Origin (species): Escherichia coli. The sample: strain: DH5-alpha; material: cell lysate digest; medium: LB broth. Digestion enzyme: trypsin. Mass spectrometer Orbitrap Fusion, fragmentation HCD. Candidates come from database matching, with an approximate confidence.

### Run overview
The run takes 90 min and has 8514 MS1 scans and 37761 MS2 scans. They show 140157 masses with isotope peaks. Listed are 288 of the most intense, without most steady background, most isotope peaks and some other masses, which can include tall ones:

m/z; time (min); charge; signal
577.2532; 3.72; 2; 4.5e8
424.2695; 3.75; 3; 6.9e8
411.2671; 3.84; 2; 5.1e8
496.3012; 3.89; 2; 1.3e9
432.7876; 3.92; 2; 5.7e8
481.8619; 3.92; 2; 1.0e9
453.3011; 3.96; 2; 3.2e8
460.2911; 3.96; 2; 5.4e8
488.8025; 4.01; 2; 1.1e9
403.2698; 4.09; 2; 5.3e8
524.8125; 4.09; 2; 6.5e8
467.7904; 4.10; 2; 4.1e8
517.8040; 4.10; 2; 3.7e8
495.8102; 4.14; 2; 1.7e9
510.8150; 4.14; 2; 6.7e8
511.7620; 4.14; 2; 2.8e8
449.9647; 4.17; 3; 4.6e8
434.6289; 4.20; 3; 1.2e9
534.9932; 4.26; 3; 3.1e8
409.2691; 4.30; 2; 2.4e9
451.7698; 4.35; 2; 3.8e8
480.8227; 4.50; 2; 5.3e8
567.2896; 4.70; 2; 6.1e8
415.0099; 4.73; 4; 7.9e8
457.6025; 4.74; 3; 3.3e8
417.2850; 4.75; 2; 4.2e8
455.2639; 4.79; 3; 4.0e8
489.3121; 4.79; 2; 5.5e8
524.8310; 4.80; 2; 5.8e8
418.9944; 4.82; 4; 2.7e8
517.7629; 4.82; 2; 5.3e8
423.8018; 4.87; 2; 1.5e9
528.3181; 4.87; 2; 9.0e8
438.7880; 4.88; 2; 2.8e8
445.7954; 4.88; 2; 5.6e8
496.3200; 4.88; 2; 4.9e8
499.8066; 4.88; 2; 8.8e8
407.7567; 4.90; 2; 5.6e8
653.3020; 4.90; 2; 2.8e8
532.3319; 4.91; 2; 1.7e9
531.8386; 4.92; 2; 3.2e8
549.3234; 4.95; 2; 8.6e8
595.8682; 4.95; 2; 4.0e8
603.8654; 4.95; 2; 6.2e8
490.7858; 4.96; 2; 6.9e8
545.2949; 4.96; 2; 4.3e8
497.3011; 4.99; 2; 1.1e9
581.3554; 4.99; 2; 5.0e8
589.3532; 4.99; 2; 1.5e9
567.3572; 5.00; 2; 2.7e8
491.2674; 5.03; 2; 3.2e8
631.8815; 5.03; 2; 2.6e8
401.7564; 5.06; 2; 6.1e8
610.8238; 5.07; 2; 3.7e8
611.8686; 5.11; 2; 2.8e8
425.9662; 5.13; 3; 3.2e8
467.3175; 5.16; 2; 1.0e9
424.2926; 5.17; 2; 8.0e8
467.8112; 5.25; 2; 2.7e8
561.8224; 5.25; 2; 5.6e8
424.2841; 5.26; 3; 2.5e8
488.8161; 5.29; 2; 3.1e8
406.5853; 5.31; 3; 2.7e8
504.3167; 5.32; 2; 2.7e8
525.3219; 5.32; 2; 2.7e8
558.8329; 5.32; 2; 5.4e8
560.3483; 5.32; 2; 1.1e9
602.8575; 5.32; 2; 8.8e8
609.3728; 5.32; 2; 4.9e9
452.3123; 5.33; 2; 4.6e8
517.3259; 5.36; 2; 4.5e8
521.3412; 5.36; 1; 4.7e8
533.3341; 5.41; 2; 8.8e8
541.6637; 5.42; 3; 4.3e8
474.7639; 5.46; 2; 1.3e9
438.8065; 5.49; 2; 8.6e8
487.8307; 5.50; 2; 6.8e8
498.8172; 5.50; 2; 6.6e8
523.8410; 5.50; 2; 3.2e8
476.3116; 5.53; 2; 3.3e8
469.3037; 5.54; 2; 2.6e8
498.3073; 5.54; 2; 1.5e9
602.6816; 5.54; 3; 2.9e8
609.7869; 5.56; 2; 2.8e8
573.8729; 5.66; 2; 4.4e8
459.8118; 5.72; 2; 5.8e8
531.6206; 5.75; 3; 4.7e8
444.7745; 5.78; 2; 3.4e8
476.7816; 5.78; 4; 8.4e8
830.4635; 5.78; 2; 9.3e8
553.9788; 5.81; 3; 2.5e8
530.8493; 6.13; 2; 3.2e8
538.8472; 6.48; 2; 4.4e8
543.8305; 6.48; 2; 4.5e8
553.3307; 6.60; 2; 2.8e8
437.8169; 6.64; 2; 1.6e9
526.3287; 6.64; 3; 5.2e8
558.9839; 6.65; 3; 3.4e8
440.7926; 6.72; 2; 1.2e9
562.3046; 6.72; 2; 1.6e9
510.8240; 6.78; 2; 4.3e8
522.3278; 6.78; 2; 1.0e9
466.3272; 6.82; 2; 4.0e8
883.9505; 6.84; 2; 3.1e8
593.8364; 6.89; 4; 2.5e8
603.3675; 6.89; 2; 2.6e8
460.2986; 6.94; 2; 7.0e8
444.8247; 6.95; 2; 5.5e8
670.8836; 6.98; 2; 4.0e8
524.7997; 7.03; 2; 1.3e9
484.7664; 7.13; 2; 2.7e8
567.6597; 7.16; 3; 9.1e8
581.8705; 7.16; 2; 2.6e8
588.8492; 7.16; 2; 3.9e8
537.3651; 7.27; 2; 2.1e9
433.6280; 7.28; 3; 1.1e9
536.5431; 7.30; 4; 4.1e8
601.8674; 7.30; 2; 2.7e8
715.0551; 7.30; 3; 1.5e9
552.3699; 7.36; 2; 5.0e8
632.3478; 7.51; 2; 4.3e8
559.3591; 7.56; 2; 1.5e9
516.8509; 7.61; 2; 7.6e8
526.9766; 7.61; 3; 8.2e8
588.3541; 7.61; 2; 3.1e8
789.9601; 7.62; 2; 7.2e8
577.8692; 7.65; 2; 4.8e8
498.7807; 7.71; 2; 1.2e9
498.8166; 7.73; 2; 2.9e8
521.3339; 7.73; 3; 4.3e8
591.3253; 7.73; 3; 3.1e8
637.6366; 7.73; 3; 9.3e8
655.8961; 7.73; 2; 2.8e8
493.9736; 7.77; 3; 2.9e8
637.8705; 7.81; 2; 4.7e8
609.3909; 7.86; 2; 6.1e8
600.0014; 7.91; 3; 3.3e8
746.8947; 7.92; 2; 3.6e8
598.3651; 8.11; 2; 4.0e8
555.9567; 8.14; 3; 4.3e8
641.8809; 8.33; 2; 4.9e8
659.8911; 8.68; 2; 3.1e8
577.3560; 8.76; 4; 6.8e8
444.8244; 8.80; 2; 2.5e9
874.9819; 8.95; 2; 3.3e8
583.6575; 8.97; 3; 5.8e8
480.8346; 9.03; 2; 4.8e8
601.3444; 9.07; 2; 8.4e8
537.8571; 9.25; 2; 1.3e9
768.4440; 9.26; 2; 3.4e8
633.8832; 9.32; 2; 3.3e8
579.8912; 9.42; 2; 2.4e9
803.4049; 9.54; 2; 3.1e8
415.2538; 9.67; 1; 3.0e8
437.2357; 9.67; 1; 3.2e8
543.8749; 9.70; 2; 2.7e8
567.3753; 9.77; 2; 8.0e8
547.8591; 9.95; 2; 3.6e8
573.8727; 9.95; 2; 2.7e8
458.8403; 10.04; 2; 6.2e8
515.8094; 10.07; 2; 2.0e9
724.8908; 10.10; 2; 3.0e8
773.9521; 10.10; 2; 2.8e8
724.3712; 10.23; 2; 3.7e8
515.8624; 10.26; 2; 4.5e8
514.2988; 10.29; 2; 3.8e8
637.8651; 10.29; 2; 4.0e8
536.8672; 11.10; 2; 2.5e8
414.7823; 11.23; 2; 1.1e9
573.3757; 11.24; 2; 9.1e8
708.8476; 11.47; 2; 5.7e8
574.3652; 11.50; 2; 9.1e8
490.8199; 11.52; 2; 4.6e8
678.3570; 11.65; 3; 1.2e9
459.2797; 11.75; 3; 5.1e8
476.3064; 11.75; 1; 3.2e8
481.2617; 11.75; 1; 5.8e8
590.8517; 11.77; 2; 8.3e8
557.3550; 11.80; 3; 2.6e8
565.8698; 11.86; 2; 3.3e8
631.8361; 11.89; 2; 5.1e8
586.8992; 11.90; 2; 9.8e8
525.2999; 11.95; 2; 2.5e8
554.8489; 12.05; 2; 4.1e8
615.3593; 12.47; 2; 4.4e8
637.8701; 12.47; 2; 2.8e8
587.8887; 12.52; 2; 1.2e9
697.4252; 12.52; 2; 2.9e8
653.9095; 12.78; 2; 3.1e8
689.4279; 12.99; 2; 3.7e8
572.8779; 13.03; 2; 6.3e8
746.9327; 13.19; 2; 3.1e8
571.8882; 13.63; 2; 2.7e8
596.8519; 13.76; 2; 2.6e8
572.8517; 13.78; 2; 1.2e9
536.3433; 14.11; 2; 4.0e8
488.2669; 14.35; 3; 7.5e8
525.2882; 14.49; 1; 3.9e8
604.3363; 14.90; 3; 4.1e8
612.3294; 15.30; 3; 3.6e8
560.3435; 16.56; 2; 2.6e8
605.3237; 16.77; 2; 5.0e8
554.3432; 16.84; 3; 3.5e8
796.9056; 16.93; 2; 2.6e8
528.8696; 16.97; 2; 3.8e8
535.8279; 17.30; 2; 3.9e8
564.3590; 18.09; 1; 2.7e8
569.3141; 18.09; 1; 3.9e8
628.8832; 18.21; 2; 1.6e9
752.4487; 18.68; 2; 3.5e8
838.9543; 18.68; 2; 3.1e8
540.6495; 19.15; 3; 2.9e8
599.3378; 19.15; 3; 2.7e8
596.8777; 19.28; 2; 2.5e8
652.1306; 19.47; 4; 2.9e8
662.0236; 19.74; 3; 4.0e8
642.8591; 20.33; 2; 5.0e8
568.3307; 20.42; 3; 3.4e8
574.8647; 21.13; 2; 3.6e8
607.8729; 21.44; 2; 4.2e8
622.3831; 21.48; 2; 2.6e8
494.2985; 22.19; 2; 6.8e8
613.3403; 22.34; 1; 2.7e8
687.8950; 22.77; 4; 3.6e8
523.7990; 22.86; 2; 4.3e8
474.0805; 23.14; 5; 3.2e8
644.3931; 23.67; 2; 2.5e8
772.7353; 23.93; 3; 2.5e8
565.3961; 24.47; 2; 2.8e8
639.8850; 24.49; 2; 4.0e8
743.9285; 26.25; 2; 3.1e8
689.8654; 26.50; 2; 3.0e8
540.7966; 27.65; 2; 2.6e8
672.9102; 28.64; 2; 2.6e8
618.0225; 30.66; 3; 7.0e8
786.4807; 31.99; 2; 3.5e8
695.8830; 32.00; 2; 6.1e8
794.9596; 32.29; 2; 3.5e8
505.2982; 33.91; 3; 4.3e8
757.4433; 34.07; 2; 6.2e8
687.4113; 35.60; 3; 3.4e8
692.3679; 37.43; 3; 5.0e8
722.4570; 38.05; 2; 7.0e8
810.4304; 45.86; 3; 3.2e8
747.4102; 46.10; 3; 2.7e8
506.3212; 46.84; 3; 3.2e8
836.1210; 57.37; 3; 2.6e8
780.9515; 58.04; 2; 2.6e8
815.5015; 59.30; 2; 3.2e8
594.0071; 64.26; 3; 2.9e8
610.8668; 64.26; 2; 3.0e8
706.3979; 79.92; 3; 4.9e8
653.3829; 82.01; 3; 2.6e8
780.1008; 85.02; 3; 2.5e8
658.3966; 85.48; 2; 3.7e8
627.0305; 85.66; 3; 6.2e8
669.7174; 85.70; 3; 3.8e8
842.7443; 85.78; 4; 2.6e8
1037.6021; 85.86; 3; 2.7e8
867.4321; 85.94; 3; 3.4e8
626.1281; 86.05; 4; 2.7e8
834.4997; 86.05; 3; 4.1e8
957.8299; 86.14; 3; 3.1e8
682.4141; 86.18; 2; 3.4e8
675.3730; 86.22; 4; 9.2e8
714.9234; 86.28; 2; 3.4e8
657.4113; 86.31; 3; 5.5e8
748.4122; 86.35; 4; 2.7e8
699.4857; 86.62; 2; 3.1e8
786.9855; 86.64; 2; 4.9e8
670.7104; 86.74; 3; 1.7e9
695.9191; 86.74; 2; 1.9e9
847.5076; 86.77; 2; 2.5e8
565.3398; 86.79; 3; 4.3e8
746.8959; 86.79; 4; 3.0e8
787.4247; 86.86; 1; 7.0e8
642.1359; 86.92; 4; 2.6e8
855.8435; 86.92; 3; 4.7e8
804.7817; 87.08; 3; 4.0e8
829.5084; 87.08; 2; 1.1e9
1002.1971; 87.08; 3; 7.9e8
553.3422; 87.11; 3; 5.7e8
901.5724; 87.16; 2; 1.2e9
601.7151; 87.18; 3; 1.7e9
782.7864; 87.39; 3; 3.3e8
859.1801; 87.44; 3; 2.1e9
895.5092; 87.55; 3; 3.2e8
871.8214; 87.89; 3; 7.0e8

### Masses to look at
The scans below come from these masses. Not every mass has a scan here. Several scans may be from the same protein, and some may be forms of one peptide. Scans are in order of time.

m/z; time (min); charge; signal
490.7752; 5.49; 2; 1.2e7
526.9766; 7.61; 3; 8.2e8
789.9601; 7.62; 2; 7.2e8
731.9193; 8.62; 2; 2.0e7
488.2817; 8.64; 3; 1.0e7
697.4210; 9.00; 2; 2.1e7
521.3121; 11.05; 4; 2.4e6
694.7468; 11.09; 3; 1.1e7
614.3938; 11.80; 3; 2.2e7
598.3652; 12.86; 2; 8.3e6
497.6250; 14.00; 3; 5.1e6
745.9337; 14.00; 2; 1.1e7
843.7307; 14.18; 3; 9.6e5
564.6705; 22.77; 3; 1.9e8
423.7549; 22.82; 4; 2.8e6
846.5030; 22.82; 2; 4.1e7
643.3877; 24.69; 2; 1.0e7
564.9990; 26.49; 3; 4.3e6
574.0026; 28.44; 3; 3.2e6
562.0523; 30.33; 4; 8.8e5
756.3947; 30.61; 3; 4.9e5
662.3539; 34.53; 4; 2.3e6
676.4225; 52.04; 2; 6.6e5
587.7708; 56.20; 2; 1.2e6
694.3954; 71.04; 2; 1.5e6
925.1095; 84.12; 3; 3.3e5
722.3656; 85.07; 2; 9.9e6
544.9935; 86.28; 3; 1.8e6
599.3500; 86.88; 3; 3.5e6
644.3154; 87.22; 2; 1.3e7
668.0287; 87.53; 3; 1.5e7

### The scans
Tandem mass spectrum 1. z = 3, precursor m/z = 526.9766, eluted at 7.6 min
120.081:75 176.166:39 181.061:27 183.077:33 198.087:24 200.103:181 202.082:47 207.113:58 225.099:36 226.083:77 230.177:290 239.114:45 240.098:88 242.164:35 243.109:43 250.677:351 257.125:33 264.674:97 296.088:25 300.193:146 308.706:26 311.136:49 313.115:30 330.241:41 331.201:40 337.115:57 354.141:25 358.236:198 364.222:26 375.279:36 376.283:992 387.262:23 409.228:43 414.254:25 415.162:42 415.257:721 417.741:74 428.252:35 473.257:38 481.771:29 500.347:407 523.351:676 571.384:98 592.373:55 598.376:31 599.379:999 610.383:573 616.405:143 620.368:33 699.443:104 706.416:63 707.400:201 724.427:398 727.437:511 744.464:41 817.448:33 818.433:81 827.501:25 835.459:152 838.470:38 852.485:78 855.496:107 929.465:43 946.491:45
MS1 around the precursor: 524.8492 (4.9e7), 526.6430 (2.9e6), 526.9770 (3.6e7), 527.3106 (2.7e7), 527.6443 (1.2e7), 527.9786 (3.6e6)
Annotation: y1+ +K[TMT6plex] 376.28, y2+ +F 523.35, y3+ +S 610.38, y4+ +N 724.43, y5+ +Q 852.49, b1+ +[TMT6plex]-Q 358.24, b2+ +G 415.26, b4+ +IA 599.38, b5+ +Q 727.44, b6+ +Q 855.50, y3-H2O+ 592.37, y4-H2O+ 706.42, y4-NH3+ 707.40, y5-NH3+ 835.46, y5-H2O++ 417.74, y6-H2O++ 481.77, b6-NH3+ 838.47, a1+ 330.24, a2+ 387.26, a3+ 500.35, a4+ 571.38, a5+ 699.44, a6+ 827.50, Imm-F 120.08
Peptide matches: {"[TMT6plex]-QGIAQQNSFK[TMT6plex]": "secure, 99%"}
From: Glutamate decarboxylase beta (gadB, P69911) (or a close relative)

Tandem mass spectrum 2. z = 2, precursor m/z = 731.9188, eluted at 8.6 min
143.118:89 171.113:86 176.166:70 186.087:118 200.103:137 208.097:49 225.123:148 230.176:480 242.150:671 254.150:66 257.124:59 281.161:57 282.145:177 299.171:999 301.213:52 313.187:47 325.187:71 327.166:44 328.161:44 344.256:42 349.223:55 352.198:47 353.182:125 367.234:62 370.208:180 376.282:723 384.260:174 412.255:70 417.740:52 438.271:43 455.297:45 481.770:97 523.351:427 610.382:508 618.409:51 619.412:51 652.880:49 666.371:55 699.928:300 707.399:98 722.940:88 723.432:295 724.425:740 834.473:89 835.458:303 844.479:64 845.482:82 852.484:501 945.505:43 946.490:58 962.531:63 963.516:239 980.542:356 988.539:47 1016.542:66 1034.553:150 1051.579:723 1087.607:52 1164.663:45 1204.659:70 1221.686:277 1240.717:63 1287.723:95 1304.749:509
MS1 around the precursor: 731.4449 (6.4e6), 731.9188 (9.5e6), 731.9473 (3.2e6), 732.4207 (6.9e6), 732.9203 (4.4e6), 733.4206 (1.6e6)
Against scan 1, the neutral mass is about 116.08 Da lighter. Shared peaks include that scan's y1+, y2+, y3+, y4+ and y5+. Moved by the same mass: scan 1's b1+ to 242.15 (b2+ here), b2+ to 299.17 (b3+ here).
Annotation: y1+ +K[TMT6plex] 376.28, y2+ +F 523.35, y3+ +S 610.38, y4+ +N 724.43, y5+ +Q 852.48, y6+ +Q 980.54, y7+ +A 1051.58, y8+ +I 1164.66, y9+ +G 1221.69, b2+ +LQ 242.15, b3+ +G 299.17, b4+ +I 412.26, y4-NH3+ 707.40, y5-H2O+ 834.47, y5-H2O++ 417.74, y6-H2O+ 962.53, y6-NH3+ 963.52, y6-H2O++ 481.77, y7-NH3+ 1034.55, y9-NH3+ 1204.66, y10-H2O++ 666.37, b2-NH3+ 225.12, b3-H2O+ 281.16, b3-NH3+ 282.15, b8-H2O+ 835.46, a4+ 384.26, GI-CO internal 143.12, GI internal 171.11, QG internal 186.09, AQ internal 200.10, QQ internal 257.12, IAQ internal 313.19, AQQ internal 328.16, QGIA internal 370.21
Peptide matches: {"LQGIAQQNSFK[TMT6plex]": "secure, 99%"}
From: Glutamate decarboxylase beta (gadB, P69911) (or a close relative)

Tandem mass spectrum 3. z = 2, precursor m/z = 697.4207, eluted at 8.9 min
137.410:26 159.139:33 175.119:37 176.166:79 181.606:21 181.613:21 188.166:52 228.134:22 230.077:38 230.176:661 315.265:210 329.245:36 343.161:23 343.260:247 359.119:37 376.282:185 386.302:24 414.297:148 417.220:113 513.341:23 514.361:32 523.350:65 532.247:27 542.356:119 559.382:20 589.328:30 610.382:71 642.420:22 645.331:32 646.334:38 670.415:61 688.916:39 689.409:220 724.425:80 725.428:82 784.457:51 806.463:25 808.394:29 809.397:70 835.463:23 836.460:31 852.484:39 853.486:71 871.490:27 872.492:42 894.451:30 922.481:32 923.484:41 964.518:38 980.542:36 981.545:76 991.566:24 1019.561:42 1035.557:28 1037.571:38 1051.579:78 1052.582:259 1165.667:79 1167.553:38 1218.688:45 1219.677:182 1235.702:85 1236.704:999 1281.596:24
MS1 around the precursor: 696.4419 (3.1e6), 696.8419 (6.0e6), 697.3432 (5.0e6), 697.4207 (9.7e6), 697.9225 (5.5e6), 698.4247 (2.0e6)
Compared with scan 2, the neutral mass is about 69.00 Da lighter. Shared peaks include that scan's y1+, y2+, y3+, y4+, y5+, y6+ and y7+. Shifted by that mass: that scan's b4+ to 343.26 (b1+ here).
Annotation: y1+ +K[TMT6plex] 376.28, y2+ +F 523.35, y3+ +S 610.38, y4+ +N 724.43, y5+ +Q 852.48, y6+ +Q 980.54, y7+ +A 1051.58, b1+ +[TMT6plex]-I 343.26, b2+ +A 414.30, b3+ +Q 542.36, b4+ +Q 670.42, b5+ +N 784.46, b6+ +S 871.49, y5-NH3+ 835.46, b6-H2O+ 853.49, a1+ 315.27, a2+ 386.30, a3+ 514.36, a4+ 642.42, parent-NH3++ 688.92
Peptide matches: {"[TMT6plex]-IAQQNSFK[TMT6plex]": "secure, 99%"}
From: Glutamate decarboxylase beta (gadB, P69911) (or a close relative)

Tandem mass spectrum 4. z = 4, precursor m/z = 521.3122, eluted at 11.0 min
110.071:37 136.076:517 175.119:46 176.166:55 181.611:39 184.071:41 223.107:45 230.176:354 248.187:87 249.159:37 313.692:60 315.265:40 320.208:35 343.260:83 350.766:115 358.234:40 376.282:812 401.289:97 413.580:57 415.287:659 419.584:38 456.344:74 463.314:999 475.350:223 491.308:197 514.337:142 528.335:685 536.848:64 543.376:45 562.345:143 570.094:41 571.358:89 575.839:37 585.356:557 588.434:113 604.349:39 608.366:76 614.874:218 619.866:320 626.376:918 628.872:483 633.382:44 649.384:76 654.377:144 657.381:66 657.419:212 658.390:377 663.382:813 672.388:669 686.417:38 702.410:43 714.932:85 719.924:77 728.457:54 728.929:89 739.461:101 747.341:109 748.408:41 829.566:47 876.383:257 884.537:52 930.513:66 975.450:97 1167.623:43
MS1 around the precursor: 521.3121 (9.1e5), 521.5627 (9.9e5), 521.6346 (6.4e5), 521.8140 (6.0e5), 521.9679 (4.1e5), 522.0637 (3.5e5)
Annotation: y1+ +K[TMT6plex] 376.28, y2+ +S 463.31, y3+ +Y 626.38, y3++ 313.69, y4+ +I 739.46, b1+ +[TMT6plex]-L 343.26, b2++ +K[TMT6plex] 350.77, b3+ +E 829.57, b3++ 415.29, b5++ +PE 528.34, b6++ +N 585.36, b7++ +S 628.87, b8++ +S 672.39, b9++ +I 728.93, y3-H2O+ 608.37, b7-H2O++ 619.87, b8-H2O++ 663.38, b9-H2O++ 719.92, a1+ 315.27, Imm-Y 136.08
Peptide matches: {"[TMT6plex]-LK[TMT6plex]EPENSSIYSK[TMT6plex]": "secure, 99%"}
From: Serine/threonine kinase YeaG (yeaG, P0ACY5)

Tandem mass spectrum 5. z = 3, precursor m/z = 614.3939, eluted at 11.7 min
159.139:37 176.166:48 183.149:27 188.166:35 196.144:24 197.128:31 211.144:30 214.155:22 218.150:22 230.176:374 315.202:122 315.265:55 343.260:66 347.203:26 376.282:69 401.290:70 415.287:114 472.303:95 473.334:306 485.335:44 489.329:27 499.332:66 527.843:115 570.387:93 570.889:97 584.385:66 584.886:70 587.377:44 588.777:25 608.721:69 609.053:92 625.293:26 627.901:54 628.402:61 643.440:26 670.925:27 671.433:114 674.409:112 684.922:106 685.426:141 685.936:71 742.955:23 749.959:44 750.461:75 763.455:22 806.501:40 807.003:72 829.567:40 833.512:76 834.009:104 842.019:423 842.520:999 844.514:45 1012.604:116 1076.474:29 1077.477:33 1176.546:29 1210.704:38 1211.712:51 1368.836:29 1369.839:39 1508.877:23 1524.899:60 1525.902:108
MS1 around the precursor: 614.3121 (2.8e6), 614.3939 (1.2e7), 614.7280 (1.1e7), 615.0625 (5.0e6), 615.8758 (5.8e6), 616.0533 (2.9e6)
Annotation: y1+ +K[TMT6plex] 376.28, y2+ +P 473.33, y3+ +N 587.38, y4+ +S 674.41, y6+ +GI 844.51, y8+ +PA 1012.60, y10++ +EK[TMT6plex] 749.96, b1+ +[TMT6plex]-I 343.26, b2+ +E 472.30, b3+ +K[TMT6plex] 829.57, b3++ 415.29, b5++ +PA 499.33, b6++ +G 527.84, b7++ +I 584.39, b8++ +S 627.90, b9+ +N 1368.84, b9++ 684.92, a1+ 315.27, parent-NH3+++ 608.72, b7++ isotope 584.89, parent-NH3+++ isotope 609.05, b8++ isotope 628.40, b9++ isotope 685.43, y10++ isotope 750.46, b9+ isotope 1369.84
Peptide matches: {"[TMT6plex]-IEK[TMT6plex]PAGISNPK[TMT6plex]": "secure, 99%"}
From: Serine/threonine kinase YeaG (yeaG, P0ACY5)

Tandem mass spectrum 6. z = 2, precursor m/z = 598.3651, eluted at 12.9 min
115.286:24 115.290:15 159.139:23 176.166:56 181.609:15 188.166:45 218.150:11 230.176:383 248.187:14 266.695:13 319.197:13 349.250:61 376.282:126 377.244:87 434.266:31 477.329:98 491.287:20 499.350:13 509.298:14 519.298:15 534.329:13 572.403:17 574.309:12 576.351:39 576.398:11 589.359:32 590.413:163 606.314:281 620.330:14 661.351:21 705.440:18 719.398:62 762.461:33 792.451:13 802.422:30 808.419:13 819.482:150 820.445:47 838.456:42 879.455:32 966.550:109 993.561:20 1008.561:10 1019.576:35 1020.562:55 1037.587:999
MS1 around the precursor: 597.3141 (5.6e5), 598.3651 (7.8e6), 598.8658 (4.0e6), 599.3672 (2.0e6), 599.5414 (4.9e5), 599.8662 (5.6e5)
Annotation: y1+ +K[TMT6plex] 376.28, y2+ +T 477.33, y3+ +I 590.41, y4+ +D 705.44, y5+ +G 762.46, y6+ +G 819.48, b1+ +[TMT6plex]-F 377.24, b2+ +G 434.27, b3+ +G 491.29, b4+ +D 606.31, b5+ +I 719.40, b6+ +T 820.45, y3-H2O+ 572.40, a1+ 349.25, a6+ 792.45, parent-H2O++ 589.36
Peptide matches: {"[TMT6plex]-FGGDITK[TMT6plex]": "secure, 99%"}
From: Serine/threonine kinase YeaG (yeaG, P0ACY5)

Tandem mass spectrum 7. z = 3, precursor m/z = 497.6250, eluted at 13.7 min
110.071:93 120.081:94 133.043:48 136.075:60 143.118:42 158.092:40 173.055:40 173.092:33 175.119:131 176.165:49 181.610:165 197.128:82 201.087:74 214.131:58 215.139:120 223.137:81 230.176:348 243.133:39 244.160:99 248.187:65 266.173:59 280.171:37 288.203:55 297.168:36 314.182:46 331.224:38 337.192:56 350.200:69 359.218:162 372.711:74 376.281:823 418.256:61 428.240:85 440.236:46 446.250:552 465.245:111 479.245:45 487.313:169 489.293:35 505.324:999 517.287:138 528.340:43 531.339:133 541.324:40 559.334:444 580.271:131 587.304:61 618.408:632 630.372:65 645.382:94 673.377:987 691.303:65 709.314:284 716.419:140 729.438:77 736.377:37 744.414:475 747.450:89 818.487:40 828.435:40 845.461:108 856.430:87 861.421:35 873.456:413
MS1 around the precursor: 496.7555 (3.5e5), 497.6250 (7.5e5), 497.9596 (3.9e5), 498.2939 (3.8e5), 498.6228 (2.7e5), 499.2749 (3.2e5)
Annotation: y1+ +K[TMT6plex] 376.28, y2+ +E 505.32, y3+ +L 618.41, y4+ +E 747.45, y5+ +A 818.49, b1+ +[TMT6plex]-E 359.22, b2+ +S 446.25, b3+ +L 559.33, b4+ +N 673.38, b5+ +A 744.41, b6+ +E 873.46, y2-H2O+ 487.31, y2-H2O++ 244.16, y4-H2O+ 729.44, b2-H2O+ 428.24, b3-H2O+ 541.32, b6-NH3+ 856.43, a1+ 331.22, a2+ 418.26, a3+ 531.34, a4+ 645.38, a5+ 716.42, a6+ 845.46
Peptide matches: {"[TMT6plex]-ESLNAELEK[TMT6plex]": "secure, 99%"}
From: Serine/threonine kinase YeaG (yeaG, P0ACY5)

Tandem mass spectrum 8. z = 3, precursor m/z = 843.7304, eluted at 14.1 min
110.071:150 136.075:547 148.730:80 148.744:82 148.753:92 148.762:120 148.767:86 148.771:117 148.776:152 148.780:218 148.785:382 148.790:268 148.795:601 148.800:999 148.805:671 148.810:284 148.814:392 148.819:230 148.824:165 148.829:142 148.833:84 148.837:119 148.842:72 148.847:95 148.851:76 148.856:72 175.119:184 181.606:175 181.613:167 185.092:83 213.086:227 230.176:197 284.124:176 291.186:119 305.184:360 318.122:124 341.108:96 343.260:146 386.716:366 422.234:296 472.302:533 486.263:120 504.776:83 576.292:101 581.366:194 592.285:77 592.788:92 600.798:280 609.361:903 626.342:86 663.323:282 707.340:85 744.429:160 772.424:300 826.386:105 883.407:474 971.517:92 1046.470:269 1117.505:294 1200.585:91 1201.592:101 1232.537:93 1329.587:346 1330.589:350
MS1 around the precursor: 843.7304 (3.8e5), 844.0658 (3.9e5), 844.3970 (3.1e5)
Annotation: y1+ +R 175.12, y5+ 576.29, y6+ +S 663.32, y7+ +Y 826.39, y8+ +G 883.41, y9+ +Y 1046.47, y10+ +A 1117.51, y11+ +D 1232.54, y12+ +P 1329.59, b1+ +[TMT6plex]-L 343.26, b2+ +E 472.30, b3+ +H 609.36, b3++ 305.18, b4+ +Y 772.42, b4++ 386.72, b5++ +A 422.23, b6+ +Q 971.52, b6++ 486.26, b8+ +ND 1200.59, b8++ 600.80, y2-NH3+ 318.12, b8-NH3++ 592.29, a3+ 581.37, a4+ 744.43, DP-CO internal 185.09, DP internal 213.09, PDA internal 284.12, Imm-H 110.07, Imm-Y 136.08, b8-NH3++ isotope 592.79, b8+ isotope 1201.59, y12+ isotope 1330.59
Peptide matches: {"[TMT6plex]-LEHYAQNDPDAYGYSGALC[Carbamidomethyl]R": "secure, 99%"}
From: Serine/threonine kinase YeaG (yeaG, P0ACY5)

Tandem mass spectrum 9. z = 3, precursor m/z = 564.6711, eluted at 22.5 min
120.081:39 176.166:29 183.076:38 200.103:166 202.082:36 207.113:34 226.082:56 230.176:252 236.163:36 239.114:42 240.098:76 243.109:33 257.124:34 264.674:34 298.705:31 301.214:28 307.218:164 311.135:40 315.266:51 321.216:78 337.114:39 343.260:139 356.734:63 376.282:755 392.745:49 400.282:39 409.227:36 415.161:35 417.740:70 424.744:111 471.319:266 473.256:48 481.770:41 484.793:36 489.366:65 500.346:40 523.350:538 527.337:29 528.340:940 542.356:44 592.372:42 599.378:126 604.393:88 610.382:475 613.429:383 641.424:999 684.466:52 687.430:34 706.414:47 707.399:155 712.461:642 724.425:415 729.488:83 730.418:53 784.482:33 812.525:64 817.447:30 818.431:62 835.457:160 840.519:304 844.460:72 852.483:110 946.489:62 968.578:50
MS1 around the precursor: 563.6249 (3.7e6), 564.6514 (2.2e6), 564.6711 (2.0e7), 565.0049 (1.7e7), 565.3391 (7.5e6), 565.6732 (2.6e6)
Compared with scan 2, the neutral mass is about 229.17 Da heavier. The peaks in common include scan 2's y1+, y2+, y3+, y4+ and y5+. Moved by the same mass: that scan's b2+ to 471.32, b3+ to 528.34, b4+ to 641.42.
Annotation: y1+ +K[TMT6plex] 376.28, y2+ +F 523.35, y3+ +S 610.38, y4+ +N 724.43, y5+ +Q 852.48, b1+ +[TMT6plex]-L 343.26, b2+ +Q 471.32, b3+ +G 528.34, b4+ +I 641.42, b5+ +A 712.46, b6+ +Q 840.52, b7+ +Q 968.58, y3-H2O+ 592.37, y4-H2O+ 706.41, y4-NH3+ 707.40, y5-NH3+ 835.46, y5-H2O++ 417.74, y6-H2O++ 481.77, a1+ 315.27, a3+ 500.35, a4+ 613.43, a5+ 684.47, a6+ 812.53, AQ internal 200.10, NS internal 202.08, QN internal 243.11, QQ internal 257.12, Imm-F 120.08
Peptide matches: {"[TMT6plex]-LQGIAQQNSFK[TMT6plex]": "secure, 99%"}
From: Glutamate decarboxylase beta (gadB, P69911) (or a close relative)
Probable second peptide in the scan: [TMT6plex]-AVAAGMNPM[Oxidation]DLK[TMT6plex] (3+), giving b2+ 400.28, y2+ 489.37, b4+ 542.36, b5+ 599.38, y3+ 604.39, b6+ 730.42, b7+ 844.46

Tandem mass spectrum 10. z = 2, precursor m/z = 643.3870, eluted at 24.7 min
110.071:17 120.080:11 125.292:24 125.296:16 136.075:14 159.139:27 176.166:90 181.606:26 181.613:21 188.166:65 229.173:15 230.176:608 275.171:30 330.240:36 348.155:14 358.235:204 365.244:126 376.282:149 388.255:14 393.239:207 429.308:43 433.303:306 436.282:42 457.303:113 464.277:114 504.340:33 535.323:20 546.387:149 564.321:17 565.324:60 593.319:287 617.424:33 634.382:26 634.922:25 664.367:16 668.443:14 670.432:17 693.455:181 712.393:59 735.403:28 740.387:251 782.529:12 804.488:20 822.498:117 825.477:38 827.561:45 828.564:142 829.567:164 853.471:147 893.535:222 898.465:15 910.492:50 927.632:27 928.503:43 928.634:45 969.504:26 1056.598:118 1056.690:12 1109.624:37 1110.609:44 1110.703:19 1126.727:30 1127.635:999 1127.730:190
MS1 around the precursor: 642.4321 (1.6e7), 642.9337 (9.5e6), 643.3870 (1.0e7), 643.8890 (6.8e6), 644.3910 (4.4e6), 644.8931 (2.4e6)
Annotation: y1+ +K[TMT6plex] 376.28, y2+ +G 433.30, y3+ +I 546.39, y4+ +F 693.46, y5+ +E 822.50, y6+ +A 893.54, b1+ +[TMT6plex]-Y 393.24, b2+ +A 464.28, b3+ +E 593.32, b4+ +F 740.39, b5+ +I 853.47, b6+ +G 910.49, y5-H2O+ 804.49, a1+ 365.24, a2+ 436.28, a3+ 565.32, a4+ 712.39, a5+ 825.48, parent-H2O++ 634.38, Imm-F 120.08, Imm-Y 136.08
Peptide matches: {"[TMT6plex]-YAEFIGK[TMT6plex]": "secure, 99%"}
From: Serine/threonine kinase YeaG (yeaG, P0ACY5)

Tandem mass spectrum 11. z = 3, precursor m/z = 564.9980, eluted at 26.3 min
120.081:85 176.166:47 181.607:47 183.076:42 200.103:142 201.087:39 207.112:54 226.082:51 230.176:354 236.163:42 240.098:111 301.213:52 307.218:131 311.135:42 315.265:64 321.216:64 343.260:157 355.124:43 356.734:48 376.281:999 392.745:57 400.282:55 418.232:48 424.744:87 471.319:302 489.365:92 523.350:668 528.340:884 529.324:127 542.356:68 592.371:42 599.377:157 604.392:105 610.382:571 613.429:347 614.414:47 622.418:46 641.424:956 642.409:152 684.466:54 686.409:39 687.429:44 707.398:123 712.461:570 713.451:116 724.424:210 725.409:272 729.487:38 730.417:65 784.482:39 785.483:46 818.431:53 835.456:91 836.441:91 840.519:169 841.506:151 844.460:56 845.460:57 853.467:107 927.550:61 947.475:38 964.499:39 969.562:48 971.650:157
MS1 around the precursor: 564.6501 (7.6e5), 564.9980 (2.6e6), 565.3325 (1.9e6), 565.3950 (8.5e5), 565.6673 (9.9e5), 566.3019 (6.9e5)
Against scan 9, the neutral mass is about 0.98 Da heavier. Recurring here: that scan's b3+, b4+, b5+, b6+, y1+, y2+, y3+ and y4+. Moved by the same mass: scan 9's b7+ to 969.56, y5+ to 853.47.
Annotation: y1+ +K[TMT6plex] 376.28, y2+ +F 523.35, y3+ +S 610.38, y4+ +N 724.42, y5+ +Q[Deamidated] 853.47, b1+ +[TMT6plex]-L 343.26, b2+ +Q 471.32, b3+ +G 528.34, b4+ +I 641.42, b5+ +A 712.46, b6+ +Q 840.52, b7+ +Q[Deamidated] 969.56, y3-H2O+ 592.37, y4-NH3+ 707.40, y5-H2O+ 835.46, y5-NH3+ 836.44, y5-H2O++ 418.23, y6-NH3+ 964.50, a1+ 315.27, a4+ 613.43, a5+ 684.47, AQ internal 200.10, Imm-F 120.08
Peptide matches: {"[TMT6plex]-LQGIAQQ[Deamidated]NSFK[TMT6plex]": "uncertain, 50%", "[TMT6plex]-LQGIAQQN[Deamidated]SFK[TMT6plex]": "uncertain, 45%"}
From: Glutamate decarboxylase beta (gadB, P69911) (or a close relative)

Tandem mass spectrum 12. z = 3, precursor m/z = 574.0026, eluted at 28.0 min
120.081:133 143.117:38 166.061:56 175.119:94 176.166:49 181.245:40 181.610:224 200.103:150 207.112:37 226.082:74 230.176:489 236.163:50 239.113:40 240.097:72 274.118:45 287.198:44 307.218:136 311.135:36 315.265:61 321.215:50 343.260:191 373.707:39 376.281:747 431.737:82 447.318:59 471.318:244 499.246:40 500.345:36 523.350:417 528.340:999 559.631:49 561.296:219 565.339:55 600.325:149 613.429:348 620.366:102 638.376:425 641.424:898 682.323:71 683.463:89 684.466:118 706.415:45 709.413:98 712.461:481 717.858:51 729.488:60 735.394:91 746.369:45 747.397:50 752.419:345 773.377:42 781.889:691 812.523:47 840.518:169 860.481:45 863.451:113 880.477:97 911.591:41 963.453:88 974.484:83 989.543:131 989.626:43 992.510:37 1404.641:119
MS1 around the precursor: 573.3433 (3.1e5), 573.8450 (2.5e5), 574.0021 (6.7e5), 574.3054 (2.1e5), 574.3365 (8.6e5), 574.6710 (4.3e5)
Against scan 9, this peptide measures about 27.99 Da heavier. Recurring here: that scan's b1+, b2+, b3+, b4+, b5+, b6+, y1+ and y2+. Moved by the same mass: that scan's y3+ to 638.38, y4+ to 752.42, y5+ to 880.48.
Annotation: y1+ +K[TMT6plex] 376.28, y2+ +F 523.35, y3+ +S[Formyl] 638.38, y4+ +N 752.42, y5+ +Q 880.48, b1+ +[TMT6plex]-L 343.26, b2+ +Q 471.32, b3+ +G 528.34, b4+ +I 641.42, b5+ +A 712.46, b6+ +Q 840.52, y3-H2O+ 620.37, y4-NH3+ 735.39, y5-NH3+ 863.45, y5-H2O++ 431.74, a1+ 315.27, a3+ 500.35, a4+ 613.43, a5+ 684.47, a6+ 812.52, AQ internal 200.10, Imm-F 120.08
Peptide matches: {"[TMT6plex]-LQGIAQQNS[Formyl]FK[TMT6plex]": "probable, 90%"}
From: Glutamate decarboxylase beta (gadB, P69911) (or a close relative)

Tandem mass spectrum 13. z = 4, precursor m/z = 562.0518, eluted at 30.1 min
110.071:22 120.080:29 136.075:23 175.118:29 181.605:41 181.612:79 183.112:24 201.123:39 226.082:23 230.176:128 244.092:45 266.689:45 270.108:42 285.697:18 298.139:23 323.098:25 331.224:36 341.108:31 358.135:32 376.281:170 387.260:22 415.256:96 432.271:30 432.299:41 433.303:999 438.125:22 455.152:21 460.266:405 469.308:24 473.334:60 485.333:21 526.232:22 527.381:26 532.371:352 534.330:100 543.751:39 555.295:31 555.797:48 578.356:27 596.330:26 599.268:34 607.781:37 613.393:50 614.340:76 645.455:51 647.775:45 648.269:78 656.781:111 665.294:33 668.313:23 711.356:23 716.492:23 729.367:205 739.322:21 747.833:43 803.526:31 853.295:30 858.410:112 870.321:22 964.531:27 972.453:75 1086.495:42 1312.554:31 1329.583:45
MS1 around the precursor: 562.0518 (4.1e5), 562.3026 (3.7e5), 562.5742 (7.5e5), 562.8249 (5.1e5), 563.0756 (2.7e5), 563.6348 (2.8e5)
Annotation: y1+ +K[TMT6plex] 376.28, y2+ +G 433.30, y3+ +V 532.37, y3++ 266.69, y4+ +L 645.46, y5+ +A 716.49, y6+ +S 803.53, b1+ +[TMT6plex]-T 331.22, b2+ +E 460.27, b4+ +PG 614.34, b5+ +D 729.37, b6+ +E 858.41, b7+ +N 972.45, b8+ +N 1086.50, b10+ +QD 1329.58, b4-H2O+ 596.33, b5-H2O+ 711.36, b10-NH3+ 1312.55, a2+ 432.27
Peptide matches: {"[TMT6plex]-TEPGDENNQDISALVGK[TMT6plex]": "secure, 99%"}
From: Serine/threonine kinase YeaG (yeaG, P0ACY5)

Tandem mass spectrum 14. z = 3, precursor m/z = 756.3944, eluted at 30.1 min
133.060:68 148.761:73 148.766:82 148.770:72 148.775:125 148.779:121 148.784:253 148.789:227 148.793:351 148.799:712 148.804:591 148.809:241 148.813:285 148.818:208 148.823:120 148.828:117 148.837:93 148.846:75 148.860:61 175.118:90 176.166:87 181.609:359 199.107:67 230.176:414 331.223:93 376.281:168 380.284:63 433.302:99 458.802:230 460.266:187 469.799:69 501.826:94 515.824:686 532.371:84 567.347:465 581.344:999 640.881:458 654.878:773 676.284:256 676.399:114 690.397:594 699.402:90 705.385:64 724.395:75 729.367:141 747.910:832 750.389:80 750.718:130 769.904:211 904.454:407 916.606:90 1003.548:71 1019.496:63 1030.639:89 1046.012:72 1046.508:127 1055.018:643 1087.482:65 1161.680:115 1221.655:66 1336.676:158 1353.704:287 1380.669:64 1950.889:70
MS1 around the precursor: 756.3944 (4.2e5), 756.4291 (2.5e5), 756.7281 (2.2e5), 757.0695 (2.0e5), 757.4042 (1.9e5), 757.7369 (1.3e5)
Annotation: y1+ +K[TMT6plex] 376.28, y2+ +G 433.30, y3+ +V 532.37, y7+ 916.61, y7++ 458.80, y11++ 705.39, y12++ +E 769.90, y15++ +PGD 904.45, b1+ +[TMT6plex]-T 331.22, b2+ +E 460.27, b5+ +PGD 729.37, parent-H2O+++ 750.39, parent-NH3+++ 750.72
Peptide matches: {"[TMT6plex]-TEPGDENNQDISALVGK[TMT6plex] plus a sodium ion in place of a proton (+21.982 Da), site not determined": "uncertain, 40%"}
From: Serine/threonine kinase YeaG (yeaG, P0ACY5), if the peptide is right

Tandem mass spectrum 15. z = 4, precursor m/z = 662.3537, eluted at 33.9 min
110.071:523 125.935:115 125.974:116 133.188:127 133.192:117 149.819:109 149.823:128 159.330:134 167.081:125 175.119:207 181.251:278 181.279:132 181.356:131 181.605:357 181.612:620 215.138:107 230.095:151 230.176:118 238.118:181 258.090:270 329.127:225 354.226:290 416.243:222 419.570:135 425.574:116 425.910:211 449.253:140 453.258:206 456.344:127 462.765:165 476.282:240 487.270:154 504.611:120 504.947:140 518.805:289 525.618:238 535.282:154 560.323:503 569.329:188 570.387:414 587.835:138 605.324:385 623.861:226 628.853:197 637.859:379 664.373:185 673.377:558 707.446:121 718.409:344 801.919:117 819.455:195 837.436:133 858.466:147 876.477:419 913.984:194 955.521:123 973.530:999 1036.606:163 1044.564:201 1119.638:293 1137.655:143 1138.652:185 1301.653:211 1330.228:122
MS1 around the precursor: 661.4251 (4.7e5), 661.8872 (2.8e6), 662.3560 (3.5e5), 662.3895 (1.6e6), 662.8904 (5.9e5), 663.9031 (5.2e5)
Annotation: y1+ +R 175.12, y4+ +TLS 476.28, y5+ +E 605.32, y6+ +L 718.41, y7+ +T 819.46, y8+ +G 876.48, y9+ +P 973.53, y9++ 487.27, y10+ +A 1044.56, y12+ +PC[Carbamidomethyl] 1301.65, b2+ +[TMT6plex]-LL 456.34, b3+ +N 570.39, b4+ +H 707.45, b4++ 354.23, b7+ +SEL 1036.61, b7++ 518.81, b8+ +T 1137.66, b8++ 569.33, b9++ +H 637.86, b9+++ 425.57, b10++ +A 673.38, b10+++ 449.25, b12++ +PC[Carbamidomethyl] 801.92, b13++ +A 837.44, y8-H2O+ 858.47, y9-H2O+ 955.52, b6-H2O++ 453.26, b8-H2O+ 1119.64, b8-H2O++ 560.32, b9-H2O++ 628.85, b10-H2O++ 664.37, LT internal 215.14, PC[Carbamidomethyl]-CO internal 230.10, PC[Carbamidomethyl] internal 258.09, APC[Carbamidomethyl] internal 329.13, Imm-H 110.07, b8+ isotope 1138.65
Peptide matches: {"[TMT6plex]-LLNHSELTHAPC[Carbamidomethyl]APGTLETLSR": "secure, 99%"}
From: Serine/threonine kinase YeaG (yeaG, P0ACY5)

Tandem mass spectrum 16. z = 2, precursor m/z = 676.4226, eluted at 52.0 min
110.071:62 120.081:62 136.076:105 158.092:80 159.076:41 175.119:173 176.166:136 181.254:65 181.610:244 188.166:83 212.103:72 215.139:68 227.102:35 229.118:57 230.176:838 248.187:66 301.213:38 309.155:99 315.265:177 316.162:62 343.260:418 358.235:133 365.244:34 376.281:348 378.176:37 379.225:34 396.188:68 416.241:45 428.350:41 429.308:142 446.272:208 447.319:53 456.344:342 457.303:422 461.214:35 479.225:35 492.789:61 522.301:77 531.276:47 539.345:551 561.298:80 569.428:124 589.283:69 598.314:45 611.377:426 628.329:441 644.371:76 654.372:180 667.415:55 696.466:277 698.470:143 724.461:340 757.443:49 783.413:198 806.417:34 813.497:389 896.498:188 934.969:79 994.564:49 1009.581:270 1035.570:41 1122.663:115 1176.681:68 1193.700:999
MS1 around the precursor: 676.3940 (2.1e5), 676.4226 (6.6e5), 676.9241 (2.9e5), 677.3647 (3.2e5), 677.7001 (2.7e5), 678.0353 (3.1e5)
Annotation: y1+ +K[TMT6plex] 376.28, y2+ +Y 539.35, y3+ +D 654.37, y4+ +E 783.41, y5+ +L 896.50, y6+ +L 1009.58, b1+ +[TMT6plex]-L 343.26, b2+ +L 456.34, b3+ +L 569.43, b4+ +E 698.47, b5+ +D 813.50, a1+ 315.27, a2+ 428.35, parent-H2O++ 667.42, Imm-Y 136.08
Peptide matches: {"[TMT6plex]-LLLEDYK[TMT6plex]": "secure, 99%"}
From: Glutamate decarboxylase beta (gadB, P69911) (or a close relative)

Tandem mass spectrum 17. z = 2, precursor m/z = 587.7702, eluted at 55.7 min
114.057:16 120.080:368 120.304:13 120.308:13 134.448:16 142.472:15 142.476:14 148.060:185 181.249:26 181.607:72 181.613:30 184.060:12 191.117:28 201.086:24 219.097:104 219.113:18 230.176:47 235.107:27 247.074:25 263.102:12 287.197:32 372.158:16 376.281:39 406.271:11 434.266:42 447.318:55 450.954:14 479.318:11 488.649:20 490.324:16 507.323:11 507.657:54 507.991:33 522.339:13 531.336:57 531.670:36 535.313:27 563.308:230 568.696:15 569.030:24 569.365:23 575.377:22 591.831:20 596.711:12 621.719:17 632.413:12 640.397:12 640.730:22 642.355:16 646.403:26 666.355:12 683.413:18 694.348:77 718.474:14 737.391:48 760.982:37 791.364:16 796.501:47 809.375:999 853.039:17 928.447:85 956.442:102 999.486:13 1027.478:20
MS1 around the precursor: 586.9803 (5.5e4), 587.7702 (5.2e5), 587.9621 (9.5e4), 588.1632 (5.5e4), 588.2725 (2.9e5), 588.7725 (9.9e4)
Annotation: y1+ +E 148.06, y2+ +A 219.10, b1+ +[TMT6plex]-G 287.20, b2+ +F 434.27, b3+ +E 563.31, b4+ +M 694.35, b5+ +D 809.38, b6+ +F 956.44, b7+ +A 1027.48, y2-H2O+ 201.09, b5-H2O+ 791.36, a2+ 406.27, a3+ 535.31, a4+ 666.36, a6+ 928.45, a7+ 999.49, FA-CO internal 191.12, FA internal 219.11, DF-CO internal 235.11, MD internal 247.07, DF internal 263.10, Imm-F 120.08
Peptide matches: {"[TMT6plex]-GFEMDFAE": "secure, 99%"}
From: Glutamate decarboxylase beta (gadB, P69911) (or a close relative)

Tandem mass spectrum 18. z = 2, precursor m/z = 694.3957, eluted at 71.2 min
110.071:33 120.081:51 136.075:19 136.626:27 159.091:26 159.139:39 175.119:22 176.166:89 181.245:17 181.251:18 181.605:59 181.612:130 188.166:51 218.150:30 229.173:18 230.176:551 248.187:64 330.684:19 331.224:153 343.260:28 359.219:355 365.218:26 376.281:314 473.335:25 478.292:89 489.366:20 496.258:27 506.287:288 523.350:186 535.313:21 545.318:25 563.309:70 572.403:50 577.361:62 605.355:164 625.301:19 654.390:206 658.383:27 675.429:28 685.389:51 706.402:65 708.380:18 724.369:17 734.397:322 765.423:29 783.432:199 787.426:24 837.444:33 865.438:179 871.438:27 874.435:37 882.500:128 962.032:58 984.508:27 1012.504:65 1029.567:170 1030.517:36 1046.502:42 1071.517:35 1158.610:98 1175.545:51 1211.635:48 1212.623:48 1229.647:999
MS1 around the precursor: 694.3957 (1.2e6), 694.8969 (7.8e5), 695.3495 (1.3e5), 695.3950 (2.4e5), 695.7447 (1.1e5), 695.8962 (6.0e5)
Annotation: y1+ +K[TMT6plex] 376.28, y2+ +F 523.35, y3+ +M 654.39, y4+ +E 783.43, y5+ +V 882.50, y6+ +F 1029.57, b1+ +[TMT6plex]-E 359.22, b2+ +F 506.29, b3+ +V 605.36, b4+ +E 734.40, b5+ +M 865.44, b6+ +F 1012.50, y4-H2O+ 765.42, a1+ 331.22, a2+ 478.29, a3+ 577.36, a4+ 706.40, a5+ 837.44, a6+ 984.51, parent-H2O++ 685.39, Imm-F 120.08
Peptide matches: {"[TMT6plex]-EFVEMFK[TMT6plex]": "secure, 99%"}
From: Serine/threonine kinase YeaG (yeaG, P0ACY5)

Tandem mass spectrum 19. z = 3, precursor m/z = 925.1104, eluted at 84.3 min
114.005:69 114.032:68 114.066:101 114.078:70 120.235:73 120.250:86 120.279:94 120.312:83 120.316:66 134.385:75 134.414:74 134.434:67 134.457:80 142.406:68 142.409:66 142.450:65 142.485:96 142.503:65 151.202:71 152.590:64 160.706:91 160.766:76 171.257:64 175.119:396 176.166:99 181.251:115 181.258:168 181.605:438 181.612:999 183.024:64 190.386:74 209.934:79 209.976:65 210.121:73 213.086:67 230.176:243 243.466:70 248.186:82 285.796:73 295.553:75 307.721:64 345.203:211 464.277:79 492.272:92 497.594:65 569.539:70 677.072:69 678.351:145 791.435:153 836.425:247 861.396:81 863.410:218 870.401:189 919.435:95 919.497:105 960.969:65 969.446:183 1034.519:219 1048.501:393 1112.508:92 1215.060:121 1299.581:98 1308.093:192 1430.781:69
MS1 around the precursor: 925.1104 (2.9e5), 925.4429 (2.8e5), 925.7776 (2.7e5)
Annotation: y1+ +R 175.12, y7+ 836.43, y9+ +PD 1048.50, y14++ 870.40, y19++ 1215.06, b1+ +[TMT6plex]-D 345.20, b2+ +F 492.27, b3+ +W 678.35, b4+ +I 791.44, b5+ +Q 919.50, b6+ +D 1034.52, b11++ 863.41, b13++ +PD 969.45, b16++ +TGQ 1112.51, y14-H2O++ 861.40, a2+ 464.28, parent-NH3+++ 919.44
Peptide matches: {"[TMT6plex]-DFWIQDQEYRDPDTGQLFDR": "secure, 98%"}
From: Serine/threonine kinase YeaG (yeaG, P0ACY5)

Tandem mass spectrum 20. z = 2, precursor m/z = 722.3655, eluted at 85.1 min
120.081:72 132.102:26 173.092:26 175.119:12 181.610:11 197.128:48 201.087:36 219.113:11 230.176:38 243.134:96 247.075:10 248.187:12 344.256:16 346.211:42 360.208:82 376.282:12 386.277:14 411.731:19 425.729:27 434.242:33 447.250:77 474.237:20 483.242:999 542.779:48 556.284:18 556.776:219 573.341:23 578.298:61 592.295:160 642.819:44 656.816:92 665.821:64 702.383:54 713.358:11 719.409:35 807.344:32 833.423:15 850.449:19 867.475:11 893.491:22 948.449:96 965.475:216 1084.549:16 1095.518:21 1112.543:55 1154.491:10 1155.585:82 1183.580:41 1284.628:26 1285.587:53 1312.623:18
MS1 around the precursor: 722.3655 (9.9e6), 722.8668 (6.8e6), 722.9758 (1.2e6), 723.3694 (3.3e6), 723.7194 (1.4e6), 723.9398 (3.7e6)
Annotation: y1+ +L 132.10, b1+ +[TMT6plex]-R 386.28, b4+ +GFE 719.41, b5+ +M 850.45, b5++ 425.73, b6+ +D 965.48, b6++ 483.24, b7+ +F 1112.54, b7++ 556.78, b8+ +A 1183.58, b8++ 592.30, b9+ +E 1312.62, b9++ 656.82, y2-H2O+ 243.13, b3-NH3+ 573.34, b4-NH3+ 702.38, b5-NH3+ 833.42, b6-NH3+ 948.45, b6-H2O++ 474.24, b7-NH3+ 1095.52, a7+ 1084.55, a8+ 1155.59, a9+ 1284.63, parent-H2O++ 713.36, AE-CO internal 173.09, AE internal 201.09, FA internal 219.11, MD internal 247.08, Imm-F 120.08
Peptide matches: {"[TMT6plex]-RGFEMDFAEL": "secure, 99%"}
From: Glutamate decarboxylase beta (gadB, P69911) (or a close relative)

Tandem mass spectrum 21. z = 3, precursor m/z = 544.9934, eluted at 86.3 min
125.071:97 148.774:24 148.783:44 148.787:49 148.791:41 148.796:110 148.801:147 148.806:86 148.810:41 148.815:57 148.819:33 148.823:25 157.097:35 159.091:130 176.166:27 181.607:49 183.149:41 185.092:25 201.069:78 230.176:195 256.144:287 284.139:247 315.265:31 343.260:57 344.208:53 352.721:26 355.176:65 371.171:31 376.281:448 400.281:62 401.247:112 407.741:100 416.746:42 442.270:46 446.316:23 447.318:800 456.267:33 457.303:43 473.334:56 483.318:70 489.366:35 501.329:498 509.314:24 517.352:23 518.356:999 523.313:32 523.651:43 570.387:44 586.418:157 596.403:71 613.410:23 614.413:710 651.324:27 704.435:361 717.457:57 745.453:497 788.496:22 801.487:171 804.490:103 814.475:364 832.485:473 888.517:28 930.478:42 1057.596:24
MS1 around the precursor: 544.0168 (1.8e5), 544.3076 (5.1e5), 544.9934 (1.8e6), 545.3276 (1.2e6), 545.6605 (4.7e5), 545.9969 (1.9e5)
Annotation: y1+ +K[TMT6plex] 376.28, y2+ +A 447.32, y3+ +A 518.36, y4+ +W 704.44, y4++ 352.72, y5+ +P 801.49, y5++ 401.25, y6+ +S 888.52, b1+ +[TMT6plex]-L 343.26, b2+ +G 400.28, b3+ +T 501.33, b4+ +I 614.41, b5+ +M 745.45, b6+ +S 832.49, y4-NH3++ 344.21, b3-H2O+ 483.32, b4-H2O+ 596.40, b6-H2O+ 814.48, a1+ 315.27, a3+ 473.33, a4+ 586.42, a5+ 717.46, a6+ 804.49, SP-CO internal 157.10, SP internal 185.09, Imm-W 159.09
Peptide matches: {"[TMT6plex]-LGTIMSPWAAK[TMT6plex]": "secure, 99%"}
From: Serine/threonine kinase YeaG (yeaG, P0ACY5)

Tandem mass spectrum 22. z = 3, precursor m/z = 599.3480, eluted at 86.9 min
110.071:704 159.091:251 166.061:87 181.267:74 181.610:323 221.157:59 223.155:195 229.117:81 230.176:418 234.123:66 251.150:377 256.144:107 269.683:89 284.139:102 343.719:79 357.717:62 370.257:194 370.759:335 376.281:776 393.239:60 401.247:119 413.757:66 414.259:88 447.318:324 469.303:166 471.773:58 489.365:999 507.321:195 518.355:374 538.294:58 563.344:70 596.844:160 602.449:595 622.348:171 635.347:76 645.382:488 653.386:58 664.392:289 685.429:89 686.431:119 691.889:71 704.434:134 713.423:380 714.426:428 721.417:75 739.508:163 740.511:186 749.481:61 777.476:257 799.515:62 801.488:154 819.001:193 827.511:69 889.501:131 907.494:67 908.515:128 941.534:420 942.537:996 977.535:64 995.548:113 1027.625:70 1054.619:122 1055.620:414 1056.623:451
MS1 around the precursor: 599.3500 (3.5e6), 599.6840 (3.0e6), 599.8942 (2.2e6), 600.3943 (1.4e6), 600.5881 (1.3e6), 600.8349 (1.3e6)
Against scan 21, this peptide measures about 163.06 Da heavier. The peaks in common include scan 21's y1+, y2+, y3+, y4+, y5+ and y5++. Shifted by that mass: scan 21's b2+ to 563.34 (b3+ here), b3+ to 664.39 (b4+ here), b4+ to 777.48 (b5+ here), b5+ to 908.52 (b6+ here), b6+ to 995.55 (b7+ here).
Annotation: y1+ +K[TMT6plex] 376.28, y2+ +A 447.32, y3+ +A 518.36, y4+ +W 704.43, y5+ +P 801.49, y5++ 401.25, b1+ +[TMT6plex]-Y 393.24, b3+ +LG 563.34, b4+ +T 664.39, b5+ +I 777.48, b6+ +M 908.52, b7+ +S 995.55, b7-H2O+ 977.54, a5+ 749.48, Imm-W 159.09
Peptide matches: {"[TMT6plex]-YLGTIMSPWAAK[TMT6plex]": "secure, 99%"}
From: Serine/threonine kinase YeaG (yeaG, P0ACY5)

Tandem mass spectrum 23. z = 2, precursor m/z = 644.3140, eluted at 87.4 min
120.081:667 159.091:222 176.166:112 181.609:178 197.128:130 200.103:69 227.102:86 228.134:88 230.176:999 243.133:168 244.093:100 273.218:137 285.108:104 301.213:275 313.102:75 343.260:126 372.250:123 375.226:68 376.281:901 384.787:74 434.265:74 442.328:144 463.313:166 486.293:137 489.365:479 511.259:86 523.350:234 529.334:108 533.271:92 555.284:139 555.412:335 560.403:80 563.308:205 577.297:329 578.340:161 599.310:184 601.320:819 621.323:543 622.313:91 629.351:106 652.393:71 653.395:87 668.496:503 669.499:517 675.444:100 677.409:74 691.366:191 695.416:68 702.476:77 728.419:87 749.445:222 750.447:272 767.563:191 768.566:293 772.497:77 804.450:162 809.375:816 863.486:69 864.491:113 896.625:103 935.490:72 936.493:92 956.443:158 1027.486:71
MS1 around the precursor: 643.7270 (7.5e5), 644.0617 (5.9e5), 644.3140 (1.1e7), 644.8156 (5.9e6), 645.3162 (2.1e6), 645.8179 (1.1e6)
Relative to scan 17, the neutral mass is about 113.09 Da heavier. The peaks in common include scan 17's b2+, b3+, b5+, b6+ and b7+.
Annotation: b2+ +[TMT6plex]-GF 434.27, b3+ +E 563.31, b5+ +MD 809.38, b6+ +F 956.44, b7+ +A 1027.49, y2-H2O+ 243.13, Imm-F 120.08
Peptide matches: {"[TMT6plex]-GFEMDFAEL": "uncertain, 50%"}
From: Glutamate decarboxylase beta (gadB, P69911) (or a close relative), if the peptide is right

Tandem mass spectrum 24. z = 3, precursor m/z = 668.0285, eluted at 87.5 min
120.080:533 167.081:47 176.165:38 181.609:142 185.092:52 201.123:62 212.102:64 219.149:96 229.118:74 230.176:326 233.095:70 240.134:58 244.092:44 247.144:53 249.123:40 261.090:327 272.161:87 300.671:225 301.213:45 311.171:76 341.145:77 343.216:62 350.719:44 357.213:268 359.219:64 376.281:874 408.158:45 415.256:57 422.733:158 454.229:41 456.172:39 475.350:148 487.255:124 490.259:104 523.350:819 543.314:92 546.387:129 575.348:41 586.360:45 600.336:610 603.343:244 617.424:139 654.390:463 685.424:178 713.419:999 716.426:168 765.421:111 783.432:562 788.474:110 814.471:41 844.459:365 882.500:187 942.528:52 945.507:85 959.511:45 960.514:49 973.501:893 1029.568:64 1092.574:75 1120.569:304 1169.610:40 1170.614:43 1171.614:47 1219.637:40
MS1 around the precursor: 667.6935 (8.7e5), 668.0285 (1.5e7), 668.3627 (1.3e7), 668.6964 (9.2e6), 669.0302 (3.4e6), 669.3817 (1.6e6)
Relative to scan 18, this peptide measures about 614.29 Da heavier. Recurring here: that scan's y1+, y2+, y3+, y4+, y5+ and y6+. Moved by the same mass: scan 18's b1+ to 973.50 (b7+ here), b2+ to 1120.57 (b8+ here), b3+ to 1219.64 (b9+ here).
Annotation: y1+ +K[TMT6plex] 376.28, y2+ +F 523.35, y3+ +M 654.39, y4+ +E 783.43, y5+ +V 882.50, y6+ +F 1029.57, b1+ +[TMT6plex]-A 301.21, b2+ +N 415.26, b3+ +Q 543.31, b4+ +G 600.34, b5+ +I 713.42, b6+ +M 844.46, b7+ +E 973.50, b8+ +F 1120.57, b9+ +V 1219.64, y4-H2O+ 765.42, a5+ 685.42, a7+ 945.51, a8+ 1092.57, VE-CO internal 201.12, FV-CO internal 219.15, VE internal 229.12, ME-CO internal 233.10, FV internal 247.14, ME internal 261.09, MEF internal 408.16, Imm-F 120.08
Peptide matches: {"[TMT6plex]-ANQGIMEFVEMFK[TMT6plex]": "secure, 99%"}
From: Serine/threonine kinase YeaG (yeaG, P0ACY5)

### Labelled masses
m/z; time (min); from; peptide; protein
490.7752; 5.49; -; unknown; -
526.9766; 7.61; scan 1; [TMT6plex]-QGIAQQNSFK[TMT6plex]; gadB (or a close relative)
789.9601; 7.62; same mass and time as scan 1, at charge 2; [TMT6plex]-QGIAQQNSFK[TMT6plex]; gadB (or a close relative)
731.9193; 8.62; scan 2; LQGIAQQNSFK[TMT6plex]; gadB (or a close relative)
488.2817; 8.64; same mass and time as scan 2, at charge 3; LQGIAQQNSFK[TMT6plex]; gadB (or a close relative)
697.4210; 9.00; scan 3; [TMT6plex]-IAQQNSFK[TMT6plex]; gadB (or a close relative)
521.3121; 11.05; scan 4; [TMT6plex]-LK[TMT6plex]EPENSSIYSK[TMT6plex]; yeaG
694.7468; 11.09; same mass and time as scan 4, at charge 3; [TMT6plex]-LK[TMT6plex]EPENSSIYSK[TMT6plex]; yeaG
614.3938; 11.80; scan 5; [TMT6plex]-IEK[TMT6plex]PAGISNPK[TMT6plex]; yeaG
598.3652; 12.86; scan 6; [TMT6plex]-FGGDITK[TMT6plex]; yeaG
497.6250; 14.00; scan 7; [TMT6plex]-ESLNAELEK[TMT6plex]; yeaG
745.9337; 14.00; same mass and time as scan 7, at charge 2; [TMT6plex]-ESLNAELEK[TMT6plex]; yeaG
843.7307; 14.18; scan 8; [TMT6plex]-LEHYAQNDPDAYGYSGALC[Carbamidomethyl]R; yeaG
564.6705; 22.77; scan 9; [TMT6plex]-LQGIAQQNSFK[TMT6plex]; gadB (or a close relative)
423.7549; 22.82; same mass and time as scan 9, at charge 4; [TMT6plex]-LQGIAQQNSFK[TMT6plex]; gadB (or a close relative)
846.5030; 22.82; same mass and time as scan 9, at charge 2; [TMT6plex]-LQGIAQQNSFK[TMT6plex]; gadB (or a close relative)
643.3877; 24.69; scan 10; [TMT6plex]-YAEFIGK[TMT6plex]; yeaG
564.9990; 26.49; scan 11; [TMT6plex]-LQGIAQQ[Deamidated]NSFK[TMT6plex] (site uncertain); gadB (or a close relative)
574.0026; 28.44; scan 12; [TMT6plex]-LQGIAQQNS[Formyl]FK[TMT6plex]; gadB (or a close relative)
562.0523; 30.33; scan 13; [TMT6plex]-TEPGDENNQDISALVGK[TMT6plex]; yeaG
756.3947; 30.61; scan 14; [TMT6plex]-TEPGDENNQDISALVGK[TMT6plex] with a sodium ion in place of a proton (+21.982 Da) (unlocalised) (only a guess); yeaG, if the peptide is right
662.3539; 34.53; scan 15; [TMT6plex]-LLNHSELTHAPC[Carbamidomethyl]APGTLETLSR; yeaG
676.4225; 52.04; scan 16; [TMT6plex]-LLLEDYK[TMT6plex]; gadB (or a close relative)
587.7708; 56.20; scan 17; [TMT6plex]-GFEMDFAE; gadB (or a close relative)
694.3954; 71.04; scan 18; [TMT6plex]-EFVEMFK[TMT6plex]; yeaG
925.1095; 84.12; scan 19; [TMT6plex]-DFWIQDQEYRDPDTGQLFDR; yeaG
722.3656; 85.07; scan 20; [TMT6plex]-RGFEMDFAEL; gadB (or a close relative)
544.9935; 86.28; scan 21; [TMT6plex]-LGTIMSPWAAK[TMT6plex]; yeaG
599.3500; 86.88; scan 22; [TMT6plex]-YLGTIMSPWAAK[TMT6plex]; yeaG
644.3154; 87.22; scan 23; [TMT6plex]-GFEMDFAEL (uncertain); gadB (or a close relative), if the peptide is right
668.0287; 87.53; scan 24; [TMT6plex]-ANQGIMEFVEMFK[TMT6plex]; yeaG

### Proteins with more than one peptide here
- Scans 1, 2, 3, 9, 11, 12, 16, 17 and 20: 6 peptides of Glutamate decarboxylase beta (gadB, P69911). These scans cover residues 427-442 and 454-464 of its 466 residues. Each could also come from a close relative. Scan 23 may belong here too.
- Scans 4, 5, 6, 7, 8, 10, 13, 15, 18, 19, 21, 22 and 24: 13 peptides of Serine/threonine kinase YeaG (yeaG, P0ACY5). These scans cover residues 171-182, 187-193, 212-228, 234-266, 345-366, 373-384, 479-485 and 511-550 of its 644 residues. Scan 14 may belong here too.